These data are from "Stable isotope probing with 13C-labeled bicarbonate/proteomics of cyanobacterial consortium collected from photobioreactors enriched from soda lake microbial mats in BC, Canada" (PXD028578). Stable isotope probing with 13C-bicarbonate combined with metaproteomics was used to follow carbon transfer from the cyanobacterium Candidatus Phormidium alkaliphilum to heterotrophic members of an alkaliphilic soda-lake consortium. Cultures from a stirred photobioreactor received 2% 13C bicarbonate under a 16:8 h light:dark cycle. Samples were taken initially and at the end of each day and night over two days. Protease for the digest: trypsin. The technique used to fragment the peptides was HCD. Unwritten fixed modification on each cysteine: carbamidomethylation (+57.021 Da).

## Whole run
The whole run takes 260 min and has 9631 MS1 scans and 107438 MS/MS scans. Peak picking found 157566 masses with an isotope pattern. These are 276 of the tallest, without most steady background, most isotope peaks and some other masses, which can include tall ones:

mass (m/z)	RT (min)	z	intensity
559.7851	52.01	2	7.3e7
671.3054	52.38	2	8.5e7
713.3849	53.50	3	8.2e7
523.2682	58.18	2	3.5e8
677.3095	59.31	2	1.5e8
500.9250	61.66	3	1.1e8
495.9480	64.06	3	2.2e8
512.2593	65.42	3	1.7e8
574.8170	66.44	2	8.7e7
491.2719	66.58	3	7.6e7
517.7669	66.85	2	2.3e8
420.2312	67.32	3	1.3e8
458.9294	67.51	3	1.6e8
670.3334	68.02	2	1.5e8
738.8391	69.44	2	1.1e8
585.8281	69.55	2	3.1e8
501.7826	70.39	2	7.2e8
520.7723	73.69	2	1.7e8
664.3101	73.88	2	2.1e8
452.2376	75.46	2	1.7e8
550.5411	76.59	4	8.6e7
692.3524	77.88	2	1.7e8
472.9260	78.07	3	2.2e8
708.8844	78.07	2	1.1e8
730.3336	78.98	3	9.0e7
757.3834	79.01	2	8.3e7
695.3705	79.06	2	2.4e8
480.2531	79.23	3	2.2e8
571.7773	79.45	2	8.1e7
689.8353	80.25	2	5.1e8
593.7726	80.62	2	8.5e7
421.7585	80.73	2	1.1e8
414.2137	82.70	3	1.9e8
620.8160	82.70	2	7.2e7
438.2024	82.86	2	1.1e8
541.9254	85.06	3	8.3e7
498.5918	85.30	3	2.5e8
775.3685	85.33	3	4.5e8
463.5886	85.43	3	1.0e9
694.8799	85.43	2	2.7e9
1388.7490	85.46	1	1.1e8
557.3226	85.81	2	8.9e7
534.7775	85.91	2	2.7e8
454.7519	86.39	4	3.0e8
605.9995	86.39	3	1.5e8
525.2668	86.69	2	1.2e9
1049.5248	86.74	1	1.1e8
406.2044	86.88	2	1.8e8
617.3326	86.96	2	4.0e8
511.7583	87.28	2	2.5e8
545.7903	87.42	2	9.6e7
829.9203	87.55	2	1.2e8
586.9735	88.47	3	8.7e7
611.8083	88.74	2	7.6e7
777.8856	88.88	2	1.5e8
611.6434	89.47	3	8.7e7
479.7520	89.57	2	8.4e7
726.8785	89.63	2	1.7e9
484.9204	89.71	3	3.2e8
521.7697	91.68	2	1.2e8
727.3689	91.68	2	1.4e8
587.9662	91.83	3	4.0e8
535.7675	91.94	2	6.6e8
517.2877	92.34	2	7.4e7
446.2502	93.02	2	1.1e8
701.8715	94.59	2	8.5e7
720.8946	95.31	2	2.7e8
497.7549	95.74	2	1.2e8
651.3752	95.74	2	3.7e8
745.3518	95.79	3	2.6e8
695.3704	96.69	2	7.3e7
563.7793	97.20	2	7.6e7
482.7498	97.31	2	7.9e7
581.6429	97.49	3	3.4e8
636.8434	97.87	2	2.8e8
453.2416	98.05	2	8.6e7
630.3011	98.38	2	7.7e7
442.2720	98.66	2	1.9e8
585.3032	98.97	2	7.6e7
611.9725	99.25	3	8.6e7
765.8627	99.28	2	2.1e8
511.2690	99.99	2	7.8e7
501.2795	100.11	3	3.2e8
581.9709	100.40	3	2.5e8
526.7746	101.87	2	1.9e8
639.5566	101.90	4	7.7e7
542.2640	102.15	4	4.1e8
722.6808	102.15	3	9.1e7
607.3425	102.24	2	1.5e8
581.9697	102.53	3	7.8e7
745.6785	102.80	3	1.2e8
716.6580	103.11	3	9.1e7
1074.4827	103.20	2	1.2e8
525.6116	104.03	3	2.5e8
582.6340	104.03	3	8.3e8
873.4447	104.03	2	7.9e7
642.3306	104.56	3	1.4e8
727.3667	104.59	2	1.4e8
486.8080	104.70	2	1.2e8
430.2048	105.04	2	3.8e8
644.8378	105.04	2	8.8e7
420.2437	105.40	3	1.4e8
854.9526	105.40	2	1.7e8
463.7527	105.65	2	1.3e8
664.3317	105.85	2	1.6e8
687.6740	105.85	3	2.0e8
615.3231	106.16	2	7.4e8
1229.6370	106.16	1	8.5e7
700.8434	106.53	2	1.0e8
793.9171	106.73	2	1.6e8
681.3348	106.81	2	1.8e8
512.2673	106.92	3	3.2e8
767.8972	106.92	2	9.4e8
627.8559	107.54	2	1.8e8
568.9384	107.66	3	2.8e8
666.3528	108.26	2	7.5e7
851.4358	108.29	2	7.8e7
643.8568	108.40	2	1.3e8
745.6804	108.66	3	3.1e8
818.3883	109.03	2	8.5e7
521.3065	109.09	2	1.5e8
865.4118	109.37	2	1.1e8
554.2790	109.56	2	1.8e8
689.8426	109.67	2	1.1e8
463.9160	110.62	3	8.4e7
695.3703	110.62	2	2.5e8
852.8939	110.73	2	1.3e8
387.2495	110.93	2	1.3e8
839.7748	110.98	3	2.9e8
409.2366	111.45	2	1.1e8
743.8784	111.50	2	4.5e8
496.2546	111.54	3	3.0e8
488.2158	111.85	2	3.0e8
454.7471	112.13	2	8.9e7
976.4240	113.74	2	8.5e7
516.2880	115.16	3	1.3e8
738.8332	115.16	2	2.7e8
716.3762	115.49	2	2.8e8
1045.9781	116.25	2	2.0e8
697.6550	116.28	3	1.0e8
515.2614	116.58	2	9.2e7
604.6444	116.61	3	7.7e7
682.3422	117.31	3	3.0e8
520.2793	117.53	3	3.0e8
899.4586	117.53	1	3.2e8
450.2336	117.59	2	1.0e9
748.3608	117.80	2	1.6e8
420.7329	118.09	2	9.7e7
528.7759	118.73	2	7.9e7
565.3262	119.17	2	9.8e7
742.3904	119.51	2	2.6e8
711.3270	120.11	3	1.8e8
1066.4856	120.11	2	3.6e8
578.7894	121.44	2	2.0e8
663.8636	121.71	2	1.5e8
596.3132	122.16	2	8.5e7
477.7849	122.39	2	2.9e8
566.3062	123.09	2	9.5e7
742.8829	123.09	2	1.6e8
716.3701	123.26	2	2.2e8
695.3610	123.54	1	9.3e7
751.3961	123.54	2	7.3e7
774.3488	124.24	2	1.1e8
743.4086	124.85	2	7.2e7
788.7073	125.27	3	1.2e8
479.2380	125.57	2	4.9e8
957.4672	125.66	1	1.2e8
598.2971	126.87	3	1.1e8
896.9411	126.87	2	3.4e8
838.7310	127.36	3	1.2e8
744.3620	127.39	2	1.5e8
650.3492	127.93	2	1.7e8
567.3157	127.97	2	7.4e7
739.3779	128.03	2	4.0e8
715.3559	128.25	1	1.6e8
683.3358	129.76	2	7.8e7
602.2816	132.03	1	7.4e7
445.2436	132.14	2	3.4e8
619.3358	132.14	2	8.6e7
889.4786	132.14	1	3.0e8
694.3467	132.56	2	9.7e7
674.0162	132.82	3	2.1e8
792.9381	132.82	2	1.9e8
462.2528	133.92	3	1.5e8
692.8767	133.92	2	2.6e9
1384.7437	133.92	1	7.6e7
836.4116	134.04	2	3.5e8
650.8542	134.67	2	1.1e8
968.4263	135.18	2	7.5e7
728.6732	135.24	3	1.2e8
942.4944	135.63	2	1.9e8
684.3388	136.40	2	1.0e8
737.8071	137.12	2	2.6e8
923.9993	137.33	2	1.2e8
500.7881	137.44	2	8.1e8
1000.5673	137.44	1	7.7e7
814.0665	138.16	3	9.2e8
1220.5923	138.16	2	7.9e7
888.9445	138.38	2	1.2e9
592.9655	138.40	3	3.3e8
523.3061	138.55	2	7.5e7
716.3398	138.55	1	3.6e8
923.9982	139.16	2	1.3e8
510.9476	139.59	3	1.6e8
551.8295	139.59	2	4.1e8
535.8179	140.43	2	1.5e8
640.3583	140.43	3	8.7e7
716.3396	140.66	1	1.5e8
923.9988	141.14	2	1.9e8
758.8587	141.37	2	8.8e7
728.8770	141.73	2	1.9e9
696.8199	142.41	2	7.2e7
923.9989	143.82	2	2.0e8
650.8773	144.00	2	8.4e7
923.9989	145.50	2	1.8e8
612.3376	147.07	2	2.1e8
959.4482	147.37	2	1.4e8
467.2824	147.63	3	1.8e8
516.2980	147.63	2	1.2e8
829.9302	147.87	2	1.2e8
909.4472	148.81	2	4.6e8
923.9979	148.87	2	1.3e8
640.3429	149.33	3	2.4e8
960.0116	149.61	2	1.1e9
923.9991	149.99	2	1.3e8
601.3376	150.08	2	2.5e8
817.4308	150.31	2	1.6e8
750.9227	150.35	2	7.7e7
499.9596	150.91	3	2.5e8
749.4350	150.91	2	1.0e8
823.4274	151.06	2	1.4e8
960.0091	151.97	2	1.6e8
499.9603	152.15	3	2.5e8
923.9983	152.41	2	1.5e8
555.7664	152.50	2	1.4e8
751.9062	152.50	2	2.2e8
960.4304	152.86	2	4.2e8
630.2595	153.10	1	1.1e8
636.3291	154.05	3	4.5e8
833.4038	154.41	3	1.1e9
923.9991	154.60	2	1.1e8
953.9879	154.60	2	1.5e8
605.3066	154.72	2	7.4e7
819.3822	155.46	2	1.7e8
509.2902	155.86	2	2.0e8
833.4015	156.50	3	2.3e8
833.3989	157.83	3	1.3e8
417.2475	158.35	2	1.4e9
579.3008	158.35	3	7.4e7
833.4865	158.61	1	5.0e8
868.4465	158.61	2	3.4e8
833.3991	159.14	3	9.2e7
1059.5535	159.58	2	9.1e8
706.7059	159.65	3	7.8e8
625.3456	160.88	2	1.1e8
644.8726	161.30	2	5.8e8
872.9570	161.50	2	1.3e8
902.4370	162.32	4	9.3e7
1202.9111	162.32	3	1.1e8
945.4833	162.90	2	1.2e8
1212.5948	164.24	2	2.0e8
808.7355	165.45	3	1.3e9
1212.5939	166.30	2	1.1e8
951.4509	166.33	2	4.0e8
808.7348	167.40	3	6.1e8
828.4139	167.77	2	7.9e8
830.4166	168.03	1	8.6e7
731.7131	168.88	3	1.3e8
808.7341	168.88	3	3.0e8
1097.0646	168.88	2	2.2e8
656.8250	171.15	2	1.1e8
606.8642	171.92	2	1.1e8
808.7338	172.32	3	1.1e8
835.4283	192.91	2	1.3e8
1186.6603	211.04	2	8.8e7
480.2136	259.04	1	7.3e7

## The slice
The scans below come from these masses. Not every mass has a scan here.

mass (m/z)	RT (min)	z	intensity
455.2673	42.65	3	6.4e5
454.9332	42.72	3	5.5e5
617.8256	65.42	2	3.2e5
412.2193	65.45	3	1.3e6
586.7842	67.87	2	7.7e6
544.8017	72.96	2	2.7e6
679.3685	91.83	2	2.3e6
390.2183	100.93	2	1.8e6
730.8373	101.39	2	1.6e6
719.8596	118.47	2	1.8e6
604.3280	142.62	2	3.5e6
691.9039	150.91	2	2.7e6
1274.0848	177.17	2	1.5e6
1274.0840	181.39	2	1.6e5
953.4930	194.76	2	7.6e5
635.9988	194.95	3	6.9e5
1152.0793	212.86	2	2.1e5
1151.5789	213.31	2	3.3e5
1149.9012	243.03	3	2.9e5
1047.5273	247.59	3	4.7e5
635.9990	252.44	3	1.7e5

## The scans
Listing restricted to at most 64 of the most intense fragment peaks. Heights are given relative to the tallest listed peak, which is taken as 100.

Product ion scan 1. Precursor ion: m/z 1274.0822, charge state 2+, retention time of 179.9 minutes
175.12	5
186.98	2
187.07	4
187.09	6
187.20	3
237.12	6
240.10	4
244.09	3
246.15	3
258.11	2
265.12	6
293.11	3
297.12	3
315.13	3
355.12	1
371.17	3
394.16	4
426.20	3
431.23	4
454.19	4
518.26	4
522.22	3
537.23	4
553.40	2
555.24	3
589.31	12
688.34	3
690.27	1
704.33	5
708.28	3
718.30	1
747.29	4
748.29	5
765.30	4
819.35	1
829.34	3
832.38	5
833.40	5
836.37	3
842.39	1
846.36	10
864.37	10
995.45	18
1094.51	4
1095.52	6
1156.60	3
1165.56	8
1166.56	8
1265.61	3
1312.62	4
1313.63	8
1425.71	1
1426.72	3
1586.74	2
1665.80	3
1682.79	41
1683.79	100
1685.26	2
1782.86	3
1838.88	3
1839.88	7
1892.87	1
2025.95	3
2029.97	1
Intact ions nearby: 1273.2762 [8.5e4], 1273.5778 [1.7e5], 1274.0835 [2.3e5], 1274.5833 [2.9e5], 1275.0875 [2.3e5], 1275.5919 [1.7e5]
Ion assignments:
ion	m/z
y1	175.12
internal GE	187.07
a2	237.12
internal QD	244.09
y2	246.15
b2	265.12
internal YE	293.11
internal EQG-H2O	297.12
internal EQG	315.13
internal PCL	371.17
b3	394.16
y4	431.23
y5	518.26
b4	522.22
y6	589.31
internal PCLFAV	688.34
b6-H2O	690.27
y7	704.33
b6	708.28
b7-H2O	747.29
b7-NH3	748.29
b7	765.30
y8	832.38
y15-NH3++	833.40
a8	836.37
b8-H2O	846.36
b8	864.37
y9	995.45
y10	1094.51
y10 M+1	1095.52
y11	1165.56
y11 M+1	1166.56
y12	1312.62
y12 M+1	1313.63
y13	1425.71
y13 M+1	1426.72
y15	1682.79
y15 M+1	1683.79
y17	1838.88
y17 M+1	1839.88
Best match: TYEQGEGVPCLFAVYQDASGQAR with an M+1 precursor
Assignment confidence: 45%

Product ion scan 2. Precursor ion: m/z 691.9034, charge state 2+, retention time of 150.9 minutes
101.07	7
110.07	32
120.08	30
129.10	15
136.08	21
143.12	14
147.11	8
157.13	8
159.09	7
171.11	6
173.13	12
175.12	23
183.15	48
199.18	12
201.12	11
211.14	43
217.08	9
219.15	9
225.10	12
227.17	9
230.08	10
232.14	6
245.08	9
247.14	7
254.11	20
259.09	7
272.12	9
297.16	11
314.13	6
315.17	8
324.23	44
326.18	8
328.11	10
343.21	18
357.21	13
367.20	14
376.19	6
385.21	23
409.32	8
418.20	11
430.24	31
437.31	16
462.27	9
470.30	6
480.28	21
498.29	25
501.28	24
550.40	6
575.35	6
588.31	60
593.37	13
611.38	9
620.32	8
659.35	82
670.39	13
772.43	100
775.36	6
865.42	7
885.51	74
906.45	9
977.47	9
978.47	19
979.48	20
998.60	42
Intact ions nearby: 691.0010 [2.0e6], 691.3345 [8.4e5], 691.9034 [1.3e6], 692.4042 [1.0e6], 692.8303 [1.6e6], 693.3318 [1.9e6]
Ion assignments:
ion	m/z
y1	175.12
internal PI-CO	183.15
internal IL-CO	199.18
internal PI	211.14
internal IL	227.17
b3-H2O	254.11
b3	272.12
internal PIL	324.23
y3-NH3	326.18
y3	343.21
a4	357.21
b4-H2O	367.20
b4	385.21
y4	430.24
internal PILI	437.31
a5	470.30
b5-H2O	480.28
b5	498.29
y5	501.28
internal PILIL	550.40
y6	588.31
b6-H2O	593.37
b6	611.38
y7	659.35
y8	772.43
y9	885.51
y10	998.60
Best match: SSPILILASASPAR
Assignment confidence: 99%

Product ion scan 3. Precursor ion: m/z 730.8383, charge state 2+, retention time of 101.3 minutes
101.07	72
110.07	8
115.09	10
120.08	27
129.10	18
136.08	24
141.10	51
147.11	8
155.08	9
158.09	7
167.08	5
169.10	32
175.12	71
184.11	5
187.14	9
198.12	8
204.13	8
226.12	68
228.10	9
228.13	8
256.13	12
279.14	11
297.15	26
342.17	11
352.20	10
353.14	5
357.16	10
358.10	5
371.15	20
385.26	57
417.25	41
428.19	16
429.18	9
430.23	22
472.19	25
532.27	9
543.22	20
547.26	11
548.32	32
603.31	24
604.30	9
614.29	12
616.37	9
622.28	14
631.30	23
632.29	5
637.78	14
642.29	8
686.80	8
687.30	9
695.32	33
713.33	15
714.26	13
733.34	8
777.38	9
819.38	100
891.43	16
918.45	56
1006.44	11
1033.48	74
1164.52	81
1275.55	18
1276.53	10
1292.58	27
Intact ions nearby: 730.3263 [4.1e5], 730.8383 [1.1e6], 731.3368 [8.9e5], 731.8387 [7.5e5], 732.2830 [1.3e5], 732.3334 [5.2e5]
Ion assignments: no assignments
Best match: unknown

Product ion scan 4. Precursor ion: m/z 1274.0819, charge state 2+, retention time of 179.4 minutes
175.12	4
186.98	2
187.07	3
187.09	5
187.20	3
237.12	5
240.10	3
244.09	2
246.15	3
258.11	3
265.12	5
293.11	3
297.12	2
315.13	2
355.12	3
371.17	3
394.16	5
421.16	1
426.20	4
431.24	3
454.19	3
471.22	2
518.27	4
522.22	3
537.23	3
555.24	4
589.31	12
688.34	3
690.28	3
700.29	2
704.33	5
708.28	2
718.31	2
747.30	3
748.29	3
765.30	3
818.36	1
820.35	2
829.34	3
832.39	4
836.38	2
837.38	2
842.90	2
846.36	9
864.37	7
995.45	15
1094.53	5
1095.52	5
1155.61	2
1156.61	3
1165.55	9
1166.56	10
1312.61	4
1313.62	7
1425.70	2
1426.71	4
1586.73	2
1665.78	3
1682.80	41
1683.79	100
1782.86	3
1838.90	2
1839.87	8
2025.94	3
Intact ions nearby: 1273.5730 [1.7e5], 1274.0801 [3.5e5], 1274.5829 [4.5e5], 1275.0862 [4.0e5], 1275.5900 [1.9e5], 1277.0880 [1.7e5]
Ion assignments: no assignments
Best match: no confident match

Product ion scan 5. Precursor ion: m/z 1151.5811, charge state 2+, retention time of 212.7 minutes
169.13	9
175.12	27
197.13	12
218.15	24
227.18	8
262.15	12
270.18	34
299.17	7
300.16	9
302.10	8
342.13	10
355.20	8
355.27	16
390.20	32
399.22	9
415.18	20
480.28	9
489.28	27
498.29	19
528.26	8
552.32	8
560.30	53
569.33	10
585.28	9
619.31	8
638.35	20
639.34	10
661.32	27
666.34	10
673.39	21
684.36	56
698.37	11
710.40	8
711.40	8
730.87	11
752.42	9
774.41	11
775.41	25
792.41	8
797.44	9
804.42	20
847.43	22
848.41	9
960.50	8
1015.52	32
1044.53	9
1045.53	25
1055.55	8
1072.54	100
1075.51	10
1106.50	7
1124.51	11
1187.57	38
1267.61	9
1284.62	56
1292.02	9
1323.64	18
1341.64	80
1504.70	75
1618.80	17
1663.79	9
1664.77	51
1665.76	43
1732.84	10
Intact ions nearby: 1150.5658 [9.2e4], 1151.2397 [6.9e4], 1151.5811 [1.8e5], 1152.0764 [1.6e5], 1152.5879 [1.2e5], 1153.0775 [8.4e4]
Ion assignments:
ion	m/z
y2	218.15
internal LL	227.18
b3	270.18
internal LDA	300.16
internal DAD	302.10
y4	390.20
internal GLLD	399.22
internal LDAD	415.18
b5-H2O	480.28
b5	498.29
y11-NH3++	528.26
y6	560.30
b6	569.33
y12-H2O++	585.28
b7-H2O	666.34
y7	673.39
b7	684.36
b8	797.44
y8	804.42
b9	960.50
y10	1015.52
y11	1072.54
y12	1187.57
y13	1284.62
y14-H2O	1323.64
y14	1341.64
y15	1504.70
y17	1732.84
Best match: VGLLDADIYGPN[+0.9840]GPNMLGLGDAK with an M+1 precursor
Assignment confidence: 90%

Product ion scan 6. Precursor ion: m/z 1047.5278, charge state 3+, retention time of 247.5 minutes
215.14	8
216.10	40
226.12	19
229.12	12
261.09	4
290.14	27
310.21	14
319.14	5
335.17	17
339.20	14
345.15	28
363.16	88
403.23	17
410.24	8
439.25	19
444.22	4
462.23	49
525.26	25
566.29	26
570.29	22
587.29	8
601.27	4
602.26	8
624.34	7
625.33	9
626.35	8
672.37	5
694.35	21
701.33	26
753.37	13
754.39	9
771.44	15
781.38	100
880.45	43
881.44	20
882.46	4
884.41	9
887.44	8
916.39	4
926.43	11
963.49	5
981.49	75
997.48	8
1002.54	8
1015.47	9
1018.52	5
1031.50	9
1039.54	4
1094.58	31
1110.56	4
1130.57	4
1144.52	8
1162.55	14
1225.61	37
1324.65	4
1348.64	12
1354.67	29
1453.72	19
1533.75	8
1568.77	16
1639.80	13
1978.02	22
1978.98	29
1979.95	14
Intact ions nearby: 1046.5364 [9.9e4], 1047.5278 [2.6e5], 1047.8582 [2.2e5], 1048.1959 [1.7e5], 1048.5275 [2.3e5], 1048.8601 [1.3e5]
Ion assignments:
ion	m/z
internal LT	215.14
b2	216.10
internal PQ	226.12
internal VE	229.12
internal EM	261.09
y2	290.14
internal VPL	310.21
a3	335.17
internal PQL	339.20
b3-H2O	345.15
b3	363.16
y3	403.23
internal PQLA	410.24
internal PLVE	439.25
b4-H2O	444.22
b4	462.23
internal PQLAD	525.26
y4	566.29
internal PLVEM	570.29
b6	672.37
y5	694.35
internal PLVEMM	701.33
b7	771.44
y6	781.38
y7	880.45
b8-H2O	882.46
y8-H2O	963.49
y8	981.49
b9	1031.50
y9	1094.58
b10	1162.55
y10	1225.61
y11	1354.67
y12	1453.72
y13	1568.77
y14	1639.80
y17	1978.02
Best match: NTFVPLVEMMPQLADVEMLTVSQYLDR with an M+1 precursor
Assignment confidence: 98%

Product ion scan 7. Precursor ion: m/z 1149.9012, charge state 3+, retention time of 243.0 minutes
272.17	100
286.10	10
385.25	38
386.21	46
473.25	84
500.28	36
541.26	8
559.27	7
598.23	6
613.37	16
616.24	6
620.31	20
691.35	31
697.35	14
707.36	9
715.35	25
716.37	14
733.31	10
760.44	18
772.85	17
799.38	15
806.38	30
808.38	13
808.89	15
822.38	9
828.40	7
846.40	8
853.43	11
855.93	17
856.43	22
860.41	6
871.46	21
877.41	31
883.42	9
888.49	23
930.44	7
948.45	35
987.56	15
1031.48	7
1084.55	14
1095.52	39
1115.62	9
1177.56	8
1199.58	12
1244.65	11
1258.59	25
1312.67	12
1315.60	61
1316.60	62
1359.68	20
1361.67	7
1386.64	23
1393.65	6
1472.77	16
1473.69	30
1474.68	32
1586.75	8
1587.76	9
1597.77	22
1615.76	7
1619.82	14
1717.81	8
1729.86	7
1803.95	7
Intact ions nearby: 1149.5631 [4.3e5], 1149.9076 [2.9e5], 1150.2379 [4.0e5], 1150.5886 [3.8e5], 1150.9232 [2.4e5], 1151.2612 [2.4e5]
Ion assignments:
ion	m/z
y2	272.17
y3	385.25
y4	500.28
y5	613.37
b7-H2O	616.24
b8	733.31
y6	760.44
b9-H2O	828.40
b9	846.40
y7-NH3	871.46
y7	888.49
y8	987.56
b11	1031.48
y9	1115.62
y10	1244.65
y11	1359.68
y12	1472.77
b15	1473.69
y13	1619.82
y15	1803.95
Best match: EGGSMTAVLNAANEQAVALFLDEQVQFLDIPR with an M+1 precursor
Assignment confidence: 80%
Alternatives: EGGSMTAVLNAAN[+0.9840]EQAVALFLDEQVQFLDIPR [5%]
The 1 Da shift has two readings: isotope or deamidation.

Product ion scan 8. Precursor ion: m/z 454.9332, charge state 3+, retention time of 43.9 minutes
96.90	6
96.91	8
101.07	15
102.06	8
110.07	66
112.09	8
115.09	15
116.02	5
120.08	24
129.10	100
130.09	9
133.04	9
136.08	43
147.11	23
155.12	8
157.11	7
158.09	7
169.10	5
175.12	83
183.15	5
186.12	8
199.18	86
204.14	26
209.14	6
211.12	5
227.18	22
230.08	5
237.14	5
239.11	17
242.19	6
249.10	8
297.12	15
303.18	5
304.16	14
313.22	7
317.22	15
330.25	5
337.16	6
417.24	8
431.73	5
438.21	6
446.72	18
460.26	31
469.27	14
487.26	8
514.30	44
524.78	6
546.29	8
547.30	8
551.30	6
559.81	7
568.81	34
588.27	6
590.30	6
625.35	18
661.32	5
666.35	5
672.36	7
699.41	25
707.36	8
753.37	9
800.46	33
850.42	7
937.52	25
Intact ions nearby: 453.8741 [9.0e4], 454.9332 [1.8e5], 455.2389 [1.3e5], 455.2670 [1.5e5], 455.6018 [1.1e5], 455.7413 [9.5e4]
Ion assignments:
ion	m/z
imm Q	101.07
imm E	102.06
imm H	110.07
imm R-NH3	112.09
y1-H2O	157.11
y1-NH3	158.09
y1	175.12
internal GK	186.12
a2	199.18
internal HT-CO	211.12
b2	227.18
internal HT	239.11
y2	304.16
internal AQH	337.16
y3	417.24
internal AQHT	438.21
y8-H2O++	460.26
y8++	469.27
y4	514.30
y9-NH3++	524.78
y10-H2O++	559.81
y10++	568.81
y11++	625.35
y6	699.41
y7	800.46
y8	937.52
Best match: LLAQHTGKPLER
Assignment confidence: 99%

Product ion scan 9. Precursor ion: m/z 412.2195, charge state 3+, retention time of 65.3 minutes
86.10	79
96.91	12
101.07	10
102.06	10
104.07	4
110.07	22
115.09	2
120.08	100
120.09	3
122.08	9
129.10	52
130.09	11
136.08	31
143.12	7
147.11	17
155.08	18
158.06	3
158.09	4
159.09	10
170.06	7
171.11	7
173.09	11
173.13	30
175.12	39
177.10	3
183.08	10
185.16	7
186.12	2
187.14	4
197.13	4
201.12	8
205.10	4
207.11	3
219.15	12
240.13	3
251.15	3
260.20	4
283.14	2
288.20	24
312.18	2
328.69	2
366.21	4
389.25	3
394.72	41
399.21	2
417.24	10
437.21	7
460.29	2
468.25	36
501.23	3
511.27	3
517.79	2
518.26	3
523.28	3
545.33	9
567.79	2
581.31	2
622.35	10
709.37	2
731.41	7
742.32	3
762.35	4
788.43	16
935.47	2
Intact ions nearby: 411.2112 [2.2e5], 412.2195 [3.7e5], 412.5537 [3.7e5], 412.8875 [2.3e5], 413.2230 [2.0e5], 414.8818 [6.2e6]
Ion assignments:
ion	m/z
imm L/I	86.10
a1	102.06
imm F	120.08
internal AV-CO	143.12
y1-NH3	158.09
internal AV	171.11
a2	173.09
y1	175.12
internal FG-CO	177.10
b2-H2O	183.08
internal FG	205.10
y2	288.20
y5-H2O++	328.69
y6++	366.21
y7++	394.72
y3	417.24
y8++	468.25
y9++	517.79
y4	545.33
y6	731.41
y7	788.43
Best match: EAVFGGEKEIR
Assignment confidence: 99%

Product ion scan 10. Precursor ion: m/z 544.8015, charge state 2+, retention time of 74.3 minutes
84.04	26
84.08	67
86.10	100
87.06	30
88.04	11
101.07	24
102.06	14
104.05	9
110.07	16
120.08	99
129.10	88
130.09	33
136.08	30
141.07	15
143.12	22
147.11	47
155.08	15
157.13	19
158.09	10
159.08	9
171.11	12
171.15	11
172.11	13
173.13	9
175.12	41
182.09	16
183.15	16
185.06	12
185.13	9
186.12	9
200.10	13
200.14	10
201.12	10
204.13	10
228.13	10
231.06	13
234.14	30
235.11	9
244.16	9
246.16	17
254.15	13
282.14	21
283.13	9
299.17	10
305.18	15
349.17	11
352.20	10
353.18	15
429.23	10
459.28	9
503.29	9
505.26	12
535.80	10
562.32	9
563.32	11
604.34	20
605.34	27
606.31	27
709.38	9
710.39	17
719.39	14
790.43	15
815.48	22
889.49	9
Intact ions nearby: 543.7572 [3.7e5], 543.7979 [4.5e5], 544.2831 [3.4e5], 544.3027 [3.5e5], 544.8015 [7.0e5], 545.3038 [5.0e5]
Ion assignments:
ion	m/z
imm Q-NH3	84.04
imm K-NH3	84.08
imm L/I	86.10
imm D	88.04
a1	101.07
y1-H2O	129.10
y1-NH3	130.09
y1	147.11
a2	172.11
b2-H2O	182.09
b2	200.10
y2	234.14
b3-NH3	282.14
b3	299.17
y3	349.17
b4-H2O	352.20
b4-NH3	353.18
y5	505.26
precursor-H2O++	535.80
y6	606.31
y7	719.39
y8	790.43
y9	889.49
Best match: QAVAITGVDSK
Assignment confidence: 99%

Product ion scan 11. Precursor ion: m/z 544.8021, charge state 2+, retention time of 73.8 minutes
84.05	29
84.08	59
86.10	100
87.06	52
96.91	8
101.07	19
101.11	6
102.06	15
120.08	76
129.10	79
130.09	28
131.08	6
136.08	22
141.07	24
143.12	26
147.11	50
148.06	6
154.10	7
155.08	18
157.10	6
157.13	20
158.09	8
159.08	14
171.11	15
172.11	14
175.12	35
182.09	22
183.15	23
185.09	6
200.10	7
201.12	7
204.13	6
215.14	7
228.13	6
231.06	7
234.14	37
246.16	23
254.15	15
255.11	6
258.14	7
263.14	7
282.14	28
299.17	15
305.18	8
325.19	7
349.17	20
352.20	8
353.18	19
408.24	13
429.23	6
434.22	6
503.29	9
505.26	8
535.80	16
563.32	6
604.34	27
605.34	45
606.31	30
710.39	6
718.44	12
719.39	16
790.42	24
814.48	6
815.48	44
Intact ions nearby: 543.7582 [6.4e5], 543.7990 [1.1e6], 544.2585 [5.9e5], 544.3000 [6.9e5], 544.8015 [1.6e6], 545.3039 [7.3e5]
The same precursor as scan 10. The peaks in common include scan 10's b3, y1, y2, y3, y5, y6, y7 and y8.
Ion assignments:
ion	m/z
imm Q-NH3	84.05
imm K-NH3	84.08
imm L/I	86.10
a1	101.07
imm K	101.11
y1-H2O	129.10
y1-NH3	130.09
y1	147.11
a2	172.11
b2-H2O	182.09
b2	200.10
y2	234.14
internal TGV	258.14
b3-NH3	282.14
b3	299.17
y3	349.17
b4-H2O	352.20
b4-NH3	353.18
y5	505.26
precursor-H2O++	535.80
y6	606.31
y7	719.39
y8	790.42
Best match: QAVAITGVDSK
Assignment confidence: 99%

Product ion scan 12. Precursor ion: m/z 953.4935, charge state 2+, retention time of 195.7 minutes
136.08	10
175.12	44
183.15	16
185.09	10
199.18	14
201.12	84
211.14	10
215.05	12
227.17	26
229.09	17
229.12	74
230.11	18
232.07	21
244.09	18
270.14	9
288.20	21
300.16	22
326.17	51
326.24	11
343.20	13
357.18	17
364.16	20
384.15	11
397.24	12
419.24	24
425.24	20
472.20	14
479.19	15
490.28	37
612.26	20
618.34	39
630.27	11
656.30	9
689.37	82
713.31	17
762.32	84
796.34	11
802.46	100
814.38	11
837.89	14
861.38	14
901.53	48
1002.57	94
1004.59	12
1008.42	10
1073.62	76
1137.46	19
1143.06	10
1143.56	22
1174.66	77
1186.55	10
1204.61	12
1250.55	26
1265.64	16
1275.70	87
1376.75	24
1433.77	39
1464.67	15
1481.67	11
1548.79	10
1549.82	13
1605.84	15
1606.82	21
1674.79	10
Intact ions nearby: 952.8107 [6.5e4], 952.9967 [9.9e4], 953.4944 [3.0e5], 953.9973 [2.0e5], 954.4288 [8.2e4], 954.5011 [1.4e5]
Ion assignments:
ion	m/z
y1	175.12
a2	201.12
b2	229.12
internal AGD	244.09
y2	288.20
b3	300.16
b4	357.18
y3	419.24
b5	472.20
y4	490.28
b7-H2O	612.26
y5	618.34
b7	630.27
y6	689.37
b8-H2O	713.31
y7	802.46
y8	901.53
y9	1002.57
y10	1073.62
y11	1174.66
y12	1275.70
y13	1376.75
y14	1433.77
y15	1548.79
Best match: DLAGDGTTTATVLAQAMIR with an M+1 precursor
Assignment confidence: 99%

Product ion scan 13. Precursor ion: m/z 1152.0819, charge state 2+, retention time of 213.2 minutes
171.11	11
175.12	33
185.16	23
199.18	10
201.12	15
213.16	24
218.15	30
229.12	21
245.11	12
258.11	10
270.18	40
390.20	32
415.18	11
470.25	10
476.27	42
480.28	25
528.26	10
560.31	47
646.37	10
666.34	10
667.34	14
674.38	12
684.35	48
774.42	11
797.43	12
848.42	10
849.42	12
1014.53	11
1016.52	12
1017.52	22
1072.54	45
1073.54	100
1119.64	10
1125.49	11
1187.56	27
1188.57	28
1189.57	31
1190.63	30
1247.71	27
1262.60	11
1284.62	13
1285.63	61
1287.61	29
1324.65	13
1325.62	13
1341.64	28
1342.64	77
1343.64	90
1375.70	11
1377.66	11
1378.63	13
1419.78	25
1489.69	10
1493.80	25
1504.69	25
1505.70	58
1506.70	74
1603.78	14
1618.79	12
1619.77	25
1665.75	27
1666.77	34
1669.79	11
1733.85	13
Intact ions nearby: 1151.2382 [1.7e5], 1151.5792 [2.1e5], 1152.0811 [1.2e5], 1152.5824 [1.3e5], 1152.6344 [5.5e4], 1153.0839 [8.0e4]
Ion assignments:
ion	m/z
y2-NH3	201.12
y2	218.15
b3	270.18
y4	390.20
internal LDAD	415.18
b5-H2O	480.28
y11-NH3++	528.26
y6	560.31
b7-H2O	666.34
b7-H2O M+1	667.34
b7	684.35
b8	797.43
b10	1017.52
y11	1072.54
y11 M+1	1073.54
y12	1187.56
y12 M+1	1188.57
y12 M+2	1189.57
y13	1284.62
y14	1341.64
y14 M+1	1342.64
y14 M+2	1343.64
y15	1504.69
y15 M+1	1505.70
y15 M+2	1506.70
Best match: VGLLDADIYGPN[+0.9840]GPNMLGLGDAK with an M+2 precursor
Assignment confidence: 75%
Alternatives: VGLLDADIYGPNGPN[+0.9840]MLGLGDAK with an M+2 precursor [15%]

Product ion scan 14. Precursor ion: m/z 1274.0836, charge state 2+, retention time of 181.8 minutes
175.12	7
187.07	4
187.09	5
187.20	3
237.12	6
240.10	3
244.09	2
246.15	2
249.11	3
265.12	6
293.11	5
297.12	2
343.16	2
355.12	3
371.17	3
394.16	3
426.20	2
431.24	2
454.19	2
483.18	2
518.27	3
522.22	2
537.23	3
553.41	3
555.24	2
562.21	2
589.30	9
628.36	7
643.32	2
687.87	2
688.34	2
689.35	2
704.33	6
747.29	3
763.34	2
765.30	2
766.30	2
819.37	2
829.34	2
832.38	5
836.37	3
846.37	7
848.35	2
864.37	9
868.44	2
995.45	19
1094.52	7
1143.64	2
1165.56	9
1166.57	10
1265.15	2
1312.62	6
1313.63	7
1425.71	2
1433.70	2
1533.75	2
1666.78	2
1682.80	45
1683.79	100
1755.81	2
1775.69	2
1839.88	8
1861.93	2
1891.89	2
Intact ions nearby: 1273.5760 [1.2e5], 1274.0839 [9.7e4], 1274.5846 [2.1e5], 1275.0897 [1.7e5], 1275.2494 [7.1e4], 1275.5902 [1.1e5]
Ion assignments:
ion	m/z
y1	175.12
a2	237.12
internal QD	244.09
y2	246.15
b2	265.12
internal YE	293.11
internal GEGV	343.16
internal PCL	371.17
b3	394.16
y4	431.24
y5	518.27
b4	522.22
b5-NH3	562.21
y6	589.30
internal PCLFAV	688.34
internal PCLFAV M+1	689.35
y7	704.33
b7-H2O	747.29
b7	765.30
b7 M+1	766.30
y8	832.38
b8-H2O	846.37
b8	864.37
y9	995.45
y10	1094.52
y11	1165.56
y11 M+1	1166.57
y12	1312.62
y12 M+1	1313.63
y13	1425.71
y15	1682.80
y15 M+1	1683.79
Best match: TYEQGEGVPCLFAVYQDASGQAR with an M+1 precursor
Assignment confidence: 99%

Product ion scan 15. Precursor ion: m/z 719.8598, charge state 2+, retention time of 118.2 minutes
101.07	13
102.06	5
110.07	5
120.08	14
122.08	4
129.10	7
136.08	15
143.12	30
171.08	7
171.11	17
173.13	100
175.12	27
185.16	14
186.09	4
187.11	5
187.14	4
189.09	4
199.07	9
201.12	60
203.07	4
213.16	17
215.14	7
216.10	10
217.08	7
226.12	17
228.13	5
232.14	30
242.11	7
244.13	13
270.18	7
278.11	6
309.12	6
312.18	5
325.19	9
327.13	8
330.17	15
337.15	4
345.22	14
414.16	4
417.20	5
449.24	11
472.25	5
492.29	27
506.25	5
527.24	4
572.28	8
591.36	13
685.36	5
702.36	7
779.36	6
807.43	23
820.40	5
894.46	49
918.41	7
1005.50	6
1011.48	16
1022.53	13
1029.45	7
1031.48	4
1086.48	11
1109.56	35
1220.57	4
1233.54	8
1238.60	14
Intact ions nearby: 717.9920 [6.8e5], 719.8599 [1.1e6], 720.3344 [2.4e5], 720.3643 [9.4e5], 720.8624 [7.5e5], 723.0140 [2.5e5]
Ion assignments:
ion	m/z
imm Q	101.07
imm E	102.06
imm F	120.08
internal LG-CO	143.12
internal LG	171.11
a2	173.13
y1	175.12
internal ES-CO	189.09
internal ES-H2O	199.07
b2	201.12
internal SQ	216.10
internal ES	217.08
y2	232.14
b3	330.17
y3	345.22
b4	417.20
y4	492.29
b5-H2O	527.24
y5	591.36
y7	807.43
y8	894.46
y9-NH3	1005.50
y9	1022.53
y10	1109.56
y11	1238.60
Best match: SLESQSSEVFLGR
Assignment confidence: 99%

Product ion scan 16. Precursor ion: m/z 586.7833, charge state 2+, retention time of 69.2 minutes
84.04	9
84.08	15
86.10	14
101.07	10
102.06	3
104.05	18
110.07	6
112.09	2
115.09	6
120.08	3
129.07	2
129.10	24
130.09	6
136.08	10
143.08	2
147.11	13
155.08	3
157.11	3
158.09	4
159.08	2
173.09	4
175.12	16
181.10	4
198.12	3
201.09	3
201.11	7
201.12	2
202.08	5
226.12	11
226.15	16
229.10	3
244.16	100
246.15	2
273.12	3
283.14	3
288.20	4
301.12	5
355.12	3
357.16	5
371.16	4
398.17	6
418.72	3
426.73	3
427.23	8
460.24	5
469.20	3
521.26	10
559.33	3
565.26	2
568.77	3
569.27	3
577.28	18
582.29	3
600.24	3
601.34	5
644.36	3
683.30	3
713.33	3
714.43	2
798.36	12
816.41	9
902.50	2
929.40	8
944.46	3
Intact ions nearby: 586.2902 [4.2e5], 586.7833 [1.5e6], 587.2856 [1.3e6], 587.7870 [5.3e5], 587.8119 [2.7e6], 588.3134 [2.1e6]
Ion assignments:
ion	m/z
imm Q-NH3	84.04
imm K-NH3	84.08
imm L/I	86.10
imm Q	101.07
imm M	104.05
y1-H2O	129.10
y1-NH3	130.09
y1	147.11
internal PQ-CO	198.12
a2	201.11
internal PQ	226.12
y2-H2O	226.15
b2	229.10
y2	244.16
internal PQG	283.14
b3	357.16
internal PQGD	398.17
y4	460.24
internal PQGDA	469.20
y10++	521.26
internal PQGDAI	582.29
b6	600.24
y6	644.36
b7	713.33
y8	816.41
b9	929.40
y9	944.46
Best match: MPQGDAITDPK
Assignment confidence: 99%

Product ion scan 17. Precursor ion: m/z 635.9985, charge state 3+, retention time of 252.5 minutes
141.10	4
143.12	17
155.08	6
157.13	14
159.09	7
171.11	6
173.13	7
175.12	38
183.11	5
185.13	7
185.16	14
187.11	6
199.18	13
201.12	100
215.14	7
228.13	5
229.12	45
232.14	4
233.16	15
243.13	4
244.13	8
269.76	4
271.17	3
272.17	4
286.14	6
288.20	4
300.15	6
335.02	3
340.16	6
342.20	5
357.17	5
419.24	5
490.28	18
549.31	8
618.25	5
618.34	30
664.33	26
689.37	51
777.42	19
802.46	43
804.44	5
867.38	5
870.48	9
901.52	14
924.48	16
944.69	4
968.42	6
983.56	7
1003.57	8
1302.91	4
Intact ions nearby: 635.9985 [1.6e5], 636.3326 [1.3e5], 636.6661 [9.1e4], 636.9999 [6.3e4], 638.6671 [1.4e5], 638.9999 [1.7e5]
Ion assignments:
ion	m/z
internal LA-CO	157.13
y1	175.12
internal LA	185.13
a2	201.12
b2	229.12
y2-NH3	271.17
y2	288.20
b3	300.15
b4	357.17
y3	419.24
y4	490.28
y5	618.34
y6	689.37
y7	802.46
y8	901.52
Best match: DLAGDGTTTATVLAQAMIR with an M+1 precursor
Assignment confidence: 99%

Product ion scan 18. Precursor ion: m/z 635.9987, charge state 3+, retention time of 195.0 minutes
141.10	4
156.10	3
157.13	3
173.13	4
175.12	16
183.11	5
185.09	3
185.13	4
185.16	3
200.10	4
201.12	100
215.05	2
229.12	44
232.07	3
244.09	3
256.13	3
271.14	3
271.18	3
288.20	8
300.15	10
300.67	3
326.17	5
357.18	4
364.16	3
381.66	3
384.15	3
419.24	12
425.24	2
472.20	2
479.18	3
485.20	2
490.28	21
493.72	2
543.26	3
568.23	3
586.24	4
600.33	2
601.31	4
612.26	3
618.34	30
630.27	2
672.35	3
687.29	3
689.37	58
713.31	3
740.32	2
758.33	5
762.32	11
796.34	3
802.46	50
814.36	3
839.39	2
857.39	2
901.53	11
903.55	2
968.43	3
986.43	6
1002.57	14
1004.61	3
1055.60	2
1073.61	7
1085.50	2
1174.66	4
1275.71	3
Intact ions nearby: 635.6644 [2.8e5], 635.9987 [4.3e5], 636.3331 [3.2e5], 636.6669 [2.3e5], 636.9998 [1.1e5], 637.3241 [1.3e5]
Ion assignments:
ion	m/z
internal LA-CO	157.13
y1	175.12
internal LA	185.13
internal AQ	200.10
a2	201.12
b2	229.12
internal AGD	244.09
internal AQA	271.14
y2-NH3	271.18
y2	288.20
b3	300.15
b4	357.18
y3	419.24
b5	472.20
y4	490.28
y5-NH3	601.31
b7-H2O	612.26
y5	618.34
b7	630.27
y6-NH3	672.35
y6	689.37
b8-H2O	713.31
y7	802.46
b9-H2O	814.36
y8	901.53
b11-H2O	986.43
y9	1002.57
y10-H2O	1055.60
y10	1073.61
b12-H2O	1085.50
y11	1174.66
y12	1275.71
Best match: DLAGDGTTTATVLAQAMIR with an M+1 precursor
Assignment confidence: 99%

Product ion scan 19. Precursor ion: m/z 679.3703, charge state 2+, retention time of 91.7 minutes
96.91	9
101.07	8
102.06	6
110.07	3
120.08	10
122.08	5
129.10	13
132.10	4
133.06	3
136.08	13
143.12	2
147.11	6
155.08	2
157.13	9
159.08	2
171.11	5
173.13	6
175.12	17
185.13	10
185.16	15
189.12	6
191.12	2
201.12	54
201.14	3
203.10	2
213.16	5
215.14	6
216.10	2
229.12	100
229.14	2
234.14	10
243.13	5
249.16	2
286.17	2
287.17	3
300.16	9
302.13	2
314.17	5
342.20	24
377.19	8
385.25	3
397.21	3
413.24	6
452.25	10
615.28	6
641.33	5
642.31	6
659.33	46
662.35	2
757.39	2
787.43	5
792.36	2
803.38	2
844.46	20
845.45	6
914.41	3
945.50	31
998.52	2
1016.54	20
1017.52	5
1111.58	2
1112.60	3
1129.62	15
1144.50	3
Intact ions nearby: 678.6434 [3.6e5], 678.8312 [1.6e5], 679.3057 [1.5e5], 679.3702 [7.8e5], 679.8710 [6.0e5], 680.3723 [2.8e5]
Ion assignments:
ion	m/z
imm E	102.06
y1	132.10
internal PG	155.08
internal LA-CO	157.13
internal TG	159.08
y2-H2O	171.11
internal LA	185.13
y2	189.12
a2	201.12
internal EL-CO	215.14
internal TN	216.10
b2	229.12
internal EL	243.13
internal LAT	286.17
internal TGK	287.17
internal ELA	314.17
b3	342.20
a4	385.25
b4	413.24
y7-H2O	641.33
y7-NH3	642.31
y7	659.33
y8	787.43
y9	844.46
y10	945.50
y11-H2O	998.52
y11	1016.54
y12-NH3	1112.60
y12	1129.62
Best match: VELATGKPGTNTGL
Assignment confidence: 99%

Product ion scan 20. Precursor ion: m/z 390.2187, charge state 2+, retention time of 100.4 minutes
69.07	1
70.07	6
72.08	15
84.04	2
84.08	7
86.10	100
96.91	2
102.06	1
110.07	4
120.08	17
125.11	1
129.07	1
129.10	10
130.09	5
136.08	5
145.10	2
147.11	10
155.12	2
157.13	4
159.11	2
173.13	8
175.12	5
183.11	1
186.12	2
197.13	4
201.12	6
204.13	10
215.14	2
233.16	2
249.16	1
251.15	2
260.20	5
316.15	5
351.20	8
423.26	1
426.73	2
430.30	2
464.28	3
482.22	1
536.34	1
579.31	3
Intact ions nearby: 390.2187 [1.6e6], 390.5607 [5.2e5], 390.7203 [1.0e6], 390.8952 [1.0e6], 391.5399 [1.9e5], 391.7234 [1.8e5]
Ion assignments:
ion	m/z
imm K-NH3	84.08
imm L/I	86.10
imm F	120.08
y1-H2O	129.10
y1-NH3	130.09
y1	147.11
a2	173.13
b2-H2O	183.11
y2-H2O	186.12
b2	201.12
y2	204.13
b3	316.15
y3	351.20
y4	464.28
y5	579.31
Best match: LSDLFGK
Assignment confidence: 99%

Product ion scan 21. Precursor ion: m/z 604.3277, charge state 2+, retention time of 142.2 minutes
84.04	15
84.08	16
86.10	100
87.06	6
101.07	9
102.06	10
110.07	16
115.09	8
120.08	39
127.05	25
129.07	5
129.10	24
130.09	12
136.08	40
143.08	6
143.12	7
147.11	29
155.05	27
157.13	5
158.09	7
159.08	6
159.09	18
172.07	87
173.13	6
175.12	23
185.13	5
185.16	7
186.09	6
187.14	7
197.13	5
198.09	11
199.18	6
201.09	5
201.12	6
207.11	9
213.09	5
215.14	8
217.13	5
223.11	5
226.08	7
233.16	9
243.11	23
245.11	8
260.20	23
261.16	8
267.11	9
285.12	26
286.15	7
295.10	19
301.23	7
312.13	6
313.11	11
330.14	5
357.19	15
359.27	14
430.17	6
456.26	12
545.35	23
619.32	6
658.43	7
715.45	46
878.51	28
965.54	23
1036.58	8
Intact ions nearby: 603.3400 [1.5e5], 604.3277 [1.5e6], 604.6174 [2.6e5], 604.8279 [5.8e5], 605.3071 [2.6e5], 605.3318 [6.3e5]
Ion assignments:
ion	m/z
imm K-NH3	84.08
imm L/I	86.10
imm N	87.06
y1-H2O	129.10
y1-NH3	130.09
imm Y	136.08
y1	147.11
b2-NH3	155.05
internal NA-CO	158.09
internal AS	159.08
imm W	159.09
b2	172.07
internal NA	186.09
b3-NH3	226.08
b3	243.11
y2	260.20
internal WV	286.15
b4-H2O	312.13
b4-NH3	313.11
b4	330.14
internal GIW	357.19
y3	359.27
internal GIWV	456.26
y4	545.35
y5	658.43
y6	715.45
y7	878.51
y8	965.54
y9	1036.58
Best match: GNASYGIWVLK
Assignment confidence: 99%

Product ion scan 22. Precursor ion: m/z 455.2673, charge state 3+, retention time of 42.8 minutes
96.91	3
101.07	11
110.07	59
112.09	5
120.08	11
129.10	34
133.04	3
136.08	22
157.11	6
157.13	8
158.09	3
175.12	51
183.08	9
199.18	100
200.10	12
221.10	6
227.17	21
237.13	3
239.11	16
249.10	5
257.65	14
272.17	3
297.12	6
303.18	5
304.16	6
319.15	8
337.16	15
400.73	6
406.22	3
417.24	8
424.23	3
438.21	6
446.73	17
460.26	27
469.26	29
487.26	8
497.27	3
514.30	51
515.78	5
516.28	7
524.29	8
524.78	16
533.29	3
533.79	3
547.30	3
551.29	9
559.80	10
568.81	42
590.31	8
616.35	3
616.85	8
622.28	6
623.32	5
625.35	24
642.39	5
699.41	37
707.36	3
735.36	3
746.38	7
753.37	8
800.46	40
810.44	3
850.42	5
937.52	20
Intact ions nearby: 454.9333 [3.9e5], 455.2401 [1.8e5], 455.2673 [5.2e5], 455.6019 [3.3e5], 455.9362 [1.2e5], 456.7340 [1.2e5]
Ion assignments:
ion	m/z
imm Q	101.07
imm H	110.07
imm R-NH3	112.09
y1-H2O	157.11
y1-NH3	158.09
y1	175.12
a2	199.18
internal AQ	200.10
internal HT-H2O	221.10
b2	227.17
internal HT	239.11
y4++	257.65
y2	304.16
internal AQH	337.16
y7++	400.73
y3	417.24
internal HTGK	424.23
internal AQHT	438.21
y8-H2O++	460.26
y8++	469.26
y4-NH3	497.27
y4	514.30
y9-H2O++	524.29
y9-NH3++	524.78
y9++	533.29
y9++ M+1	533.79
y10-H2O++	559.80
y10++	568.81
y11-H2O++	616.35
y11-H2O++ M+1	616.85
y11++	625.35
y5	642.39
y6	699.41
y7	800.46
y8	937.52
Best match: LLAQHTGKPLER with an M+1 precursor
Assignment confidence: 99%

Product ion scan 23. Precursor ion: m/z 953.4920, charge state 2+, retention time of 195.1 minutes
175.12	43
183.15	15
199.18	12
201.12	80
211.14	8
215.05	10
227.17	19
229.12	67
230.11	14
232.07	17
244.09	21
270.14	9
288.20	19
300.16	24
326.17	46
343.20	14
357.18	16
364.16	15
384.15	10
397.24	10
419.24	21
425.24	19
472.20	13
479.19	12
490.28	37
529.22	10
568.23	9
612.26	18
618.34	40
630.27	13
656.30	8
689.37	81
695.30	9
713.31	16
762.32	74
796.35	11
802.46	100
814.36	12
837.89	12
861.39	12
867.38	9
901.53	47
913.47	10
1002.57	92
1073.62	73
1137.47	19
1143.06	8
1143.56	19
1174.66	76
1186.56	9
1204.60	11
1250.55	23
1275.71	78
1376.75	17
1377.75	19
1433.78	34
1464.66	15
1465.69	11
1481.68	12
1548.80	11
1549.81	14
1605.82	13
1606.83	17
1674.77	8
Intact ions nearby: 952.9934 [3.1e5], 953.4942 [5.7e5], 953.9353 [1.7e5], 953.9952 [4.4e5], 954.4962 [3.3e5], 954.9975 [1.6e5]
Ion assignments:
ion	m/z
y1	175.12
a2	201.12
b2	229.12
internal AGD	244.09
y2	288.20
b3	300.16
b4	357.18
y3	419.24
b5	472.20
y4	490.28
b6	529.22
b7-H2O	612.26
y5	618.34
b7	630.27
y6	689.37
b8-H2O	713.31
y7	802.46
b9-H2O	814.36
y8	901.53
y9	1002.57
y10	1073.62
y11	1174.66
y12	1275.71
y13	1376.75
y13 M+1	1377.75
y14	1433.78
y15	1548.80
y15 M+1	1549.81
y16	1605.82
y16 M+1	1606.83
Best match: DLAGDGTTTATVLAQAMIR with an M+1 precursor
Assignment confidence: 99%

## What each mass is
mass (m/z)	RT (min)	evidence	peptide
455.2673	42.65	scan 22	LLAQHTGKPLER with an M+1 precursor
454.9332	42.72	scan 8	LLAQHTGKPLER
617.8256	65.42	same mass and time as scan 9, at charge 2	EAVFGGEKEIR
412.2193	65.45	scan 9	EAVFGGEKEIR
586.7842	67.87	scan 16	MPQGDAITDPK
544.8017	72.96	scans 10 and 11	QAVAITGVDSK
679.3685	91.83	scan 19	VELATGKPGTNTGL
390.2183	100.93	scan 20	LSDLFGK
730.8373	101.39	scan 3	unassigned
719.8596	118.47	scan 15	SLESQSSEVFLGR
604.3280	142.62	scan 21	GNASYGIWVLK
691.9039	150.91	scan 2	SSPILILASASPAR
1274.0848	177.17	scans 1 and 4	TYEQGEGVPCLFAVYQDASGQAR with an M+1 precursor (only a guess)
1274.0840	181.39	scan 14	TYEQGEGVPCLFAVYQDASGQAR with an M+1 precursor
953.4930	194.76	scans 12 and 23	DLAGDGTTTATVLAQAMIR with an M+1 precursor
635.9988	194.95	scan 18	DLAGDGTTTATVLAQAMIR with an M+1 precursor
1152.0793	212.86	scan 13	VGLLDADIYGPN[+0.9840]GPNMLGLGDAK with an M+2 precursor (uncertain)
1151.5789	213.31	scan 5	VGLLDADIYGPN[+0.9840]GPNMLGLGDAK with an M+1 precursor
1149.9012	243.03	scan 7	EGGSMTAVLNAANEQAVALFLDEQVQFLDIPR with an M+1 precursor (uncertain)
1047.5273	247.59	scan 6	NTFVPLVEMMPQLADVEMLTVSQYLDR with an M+1 precursor
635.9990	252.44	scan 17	DLAGDGTTTATVLAQAMIR with an M+1 precursor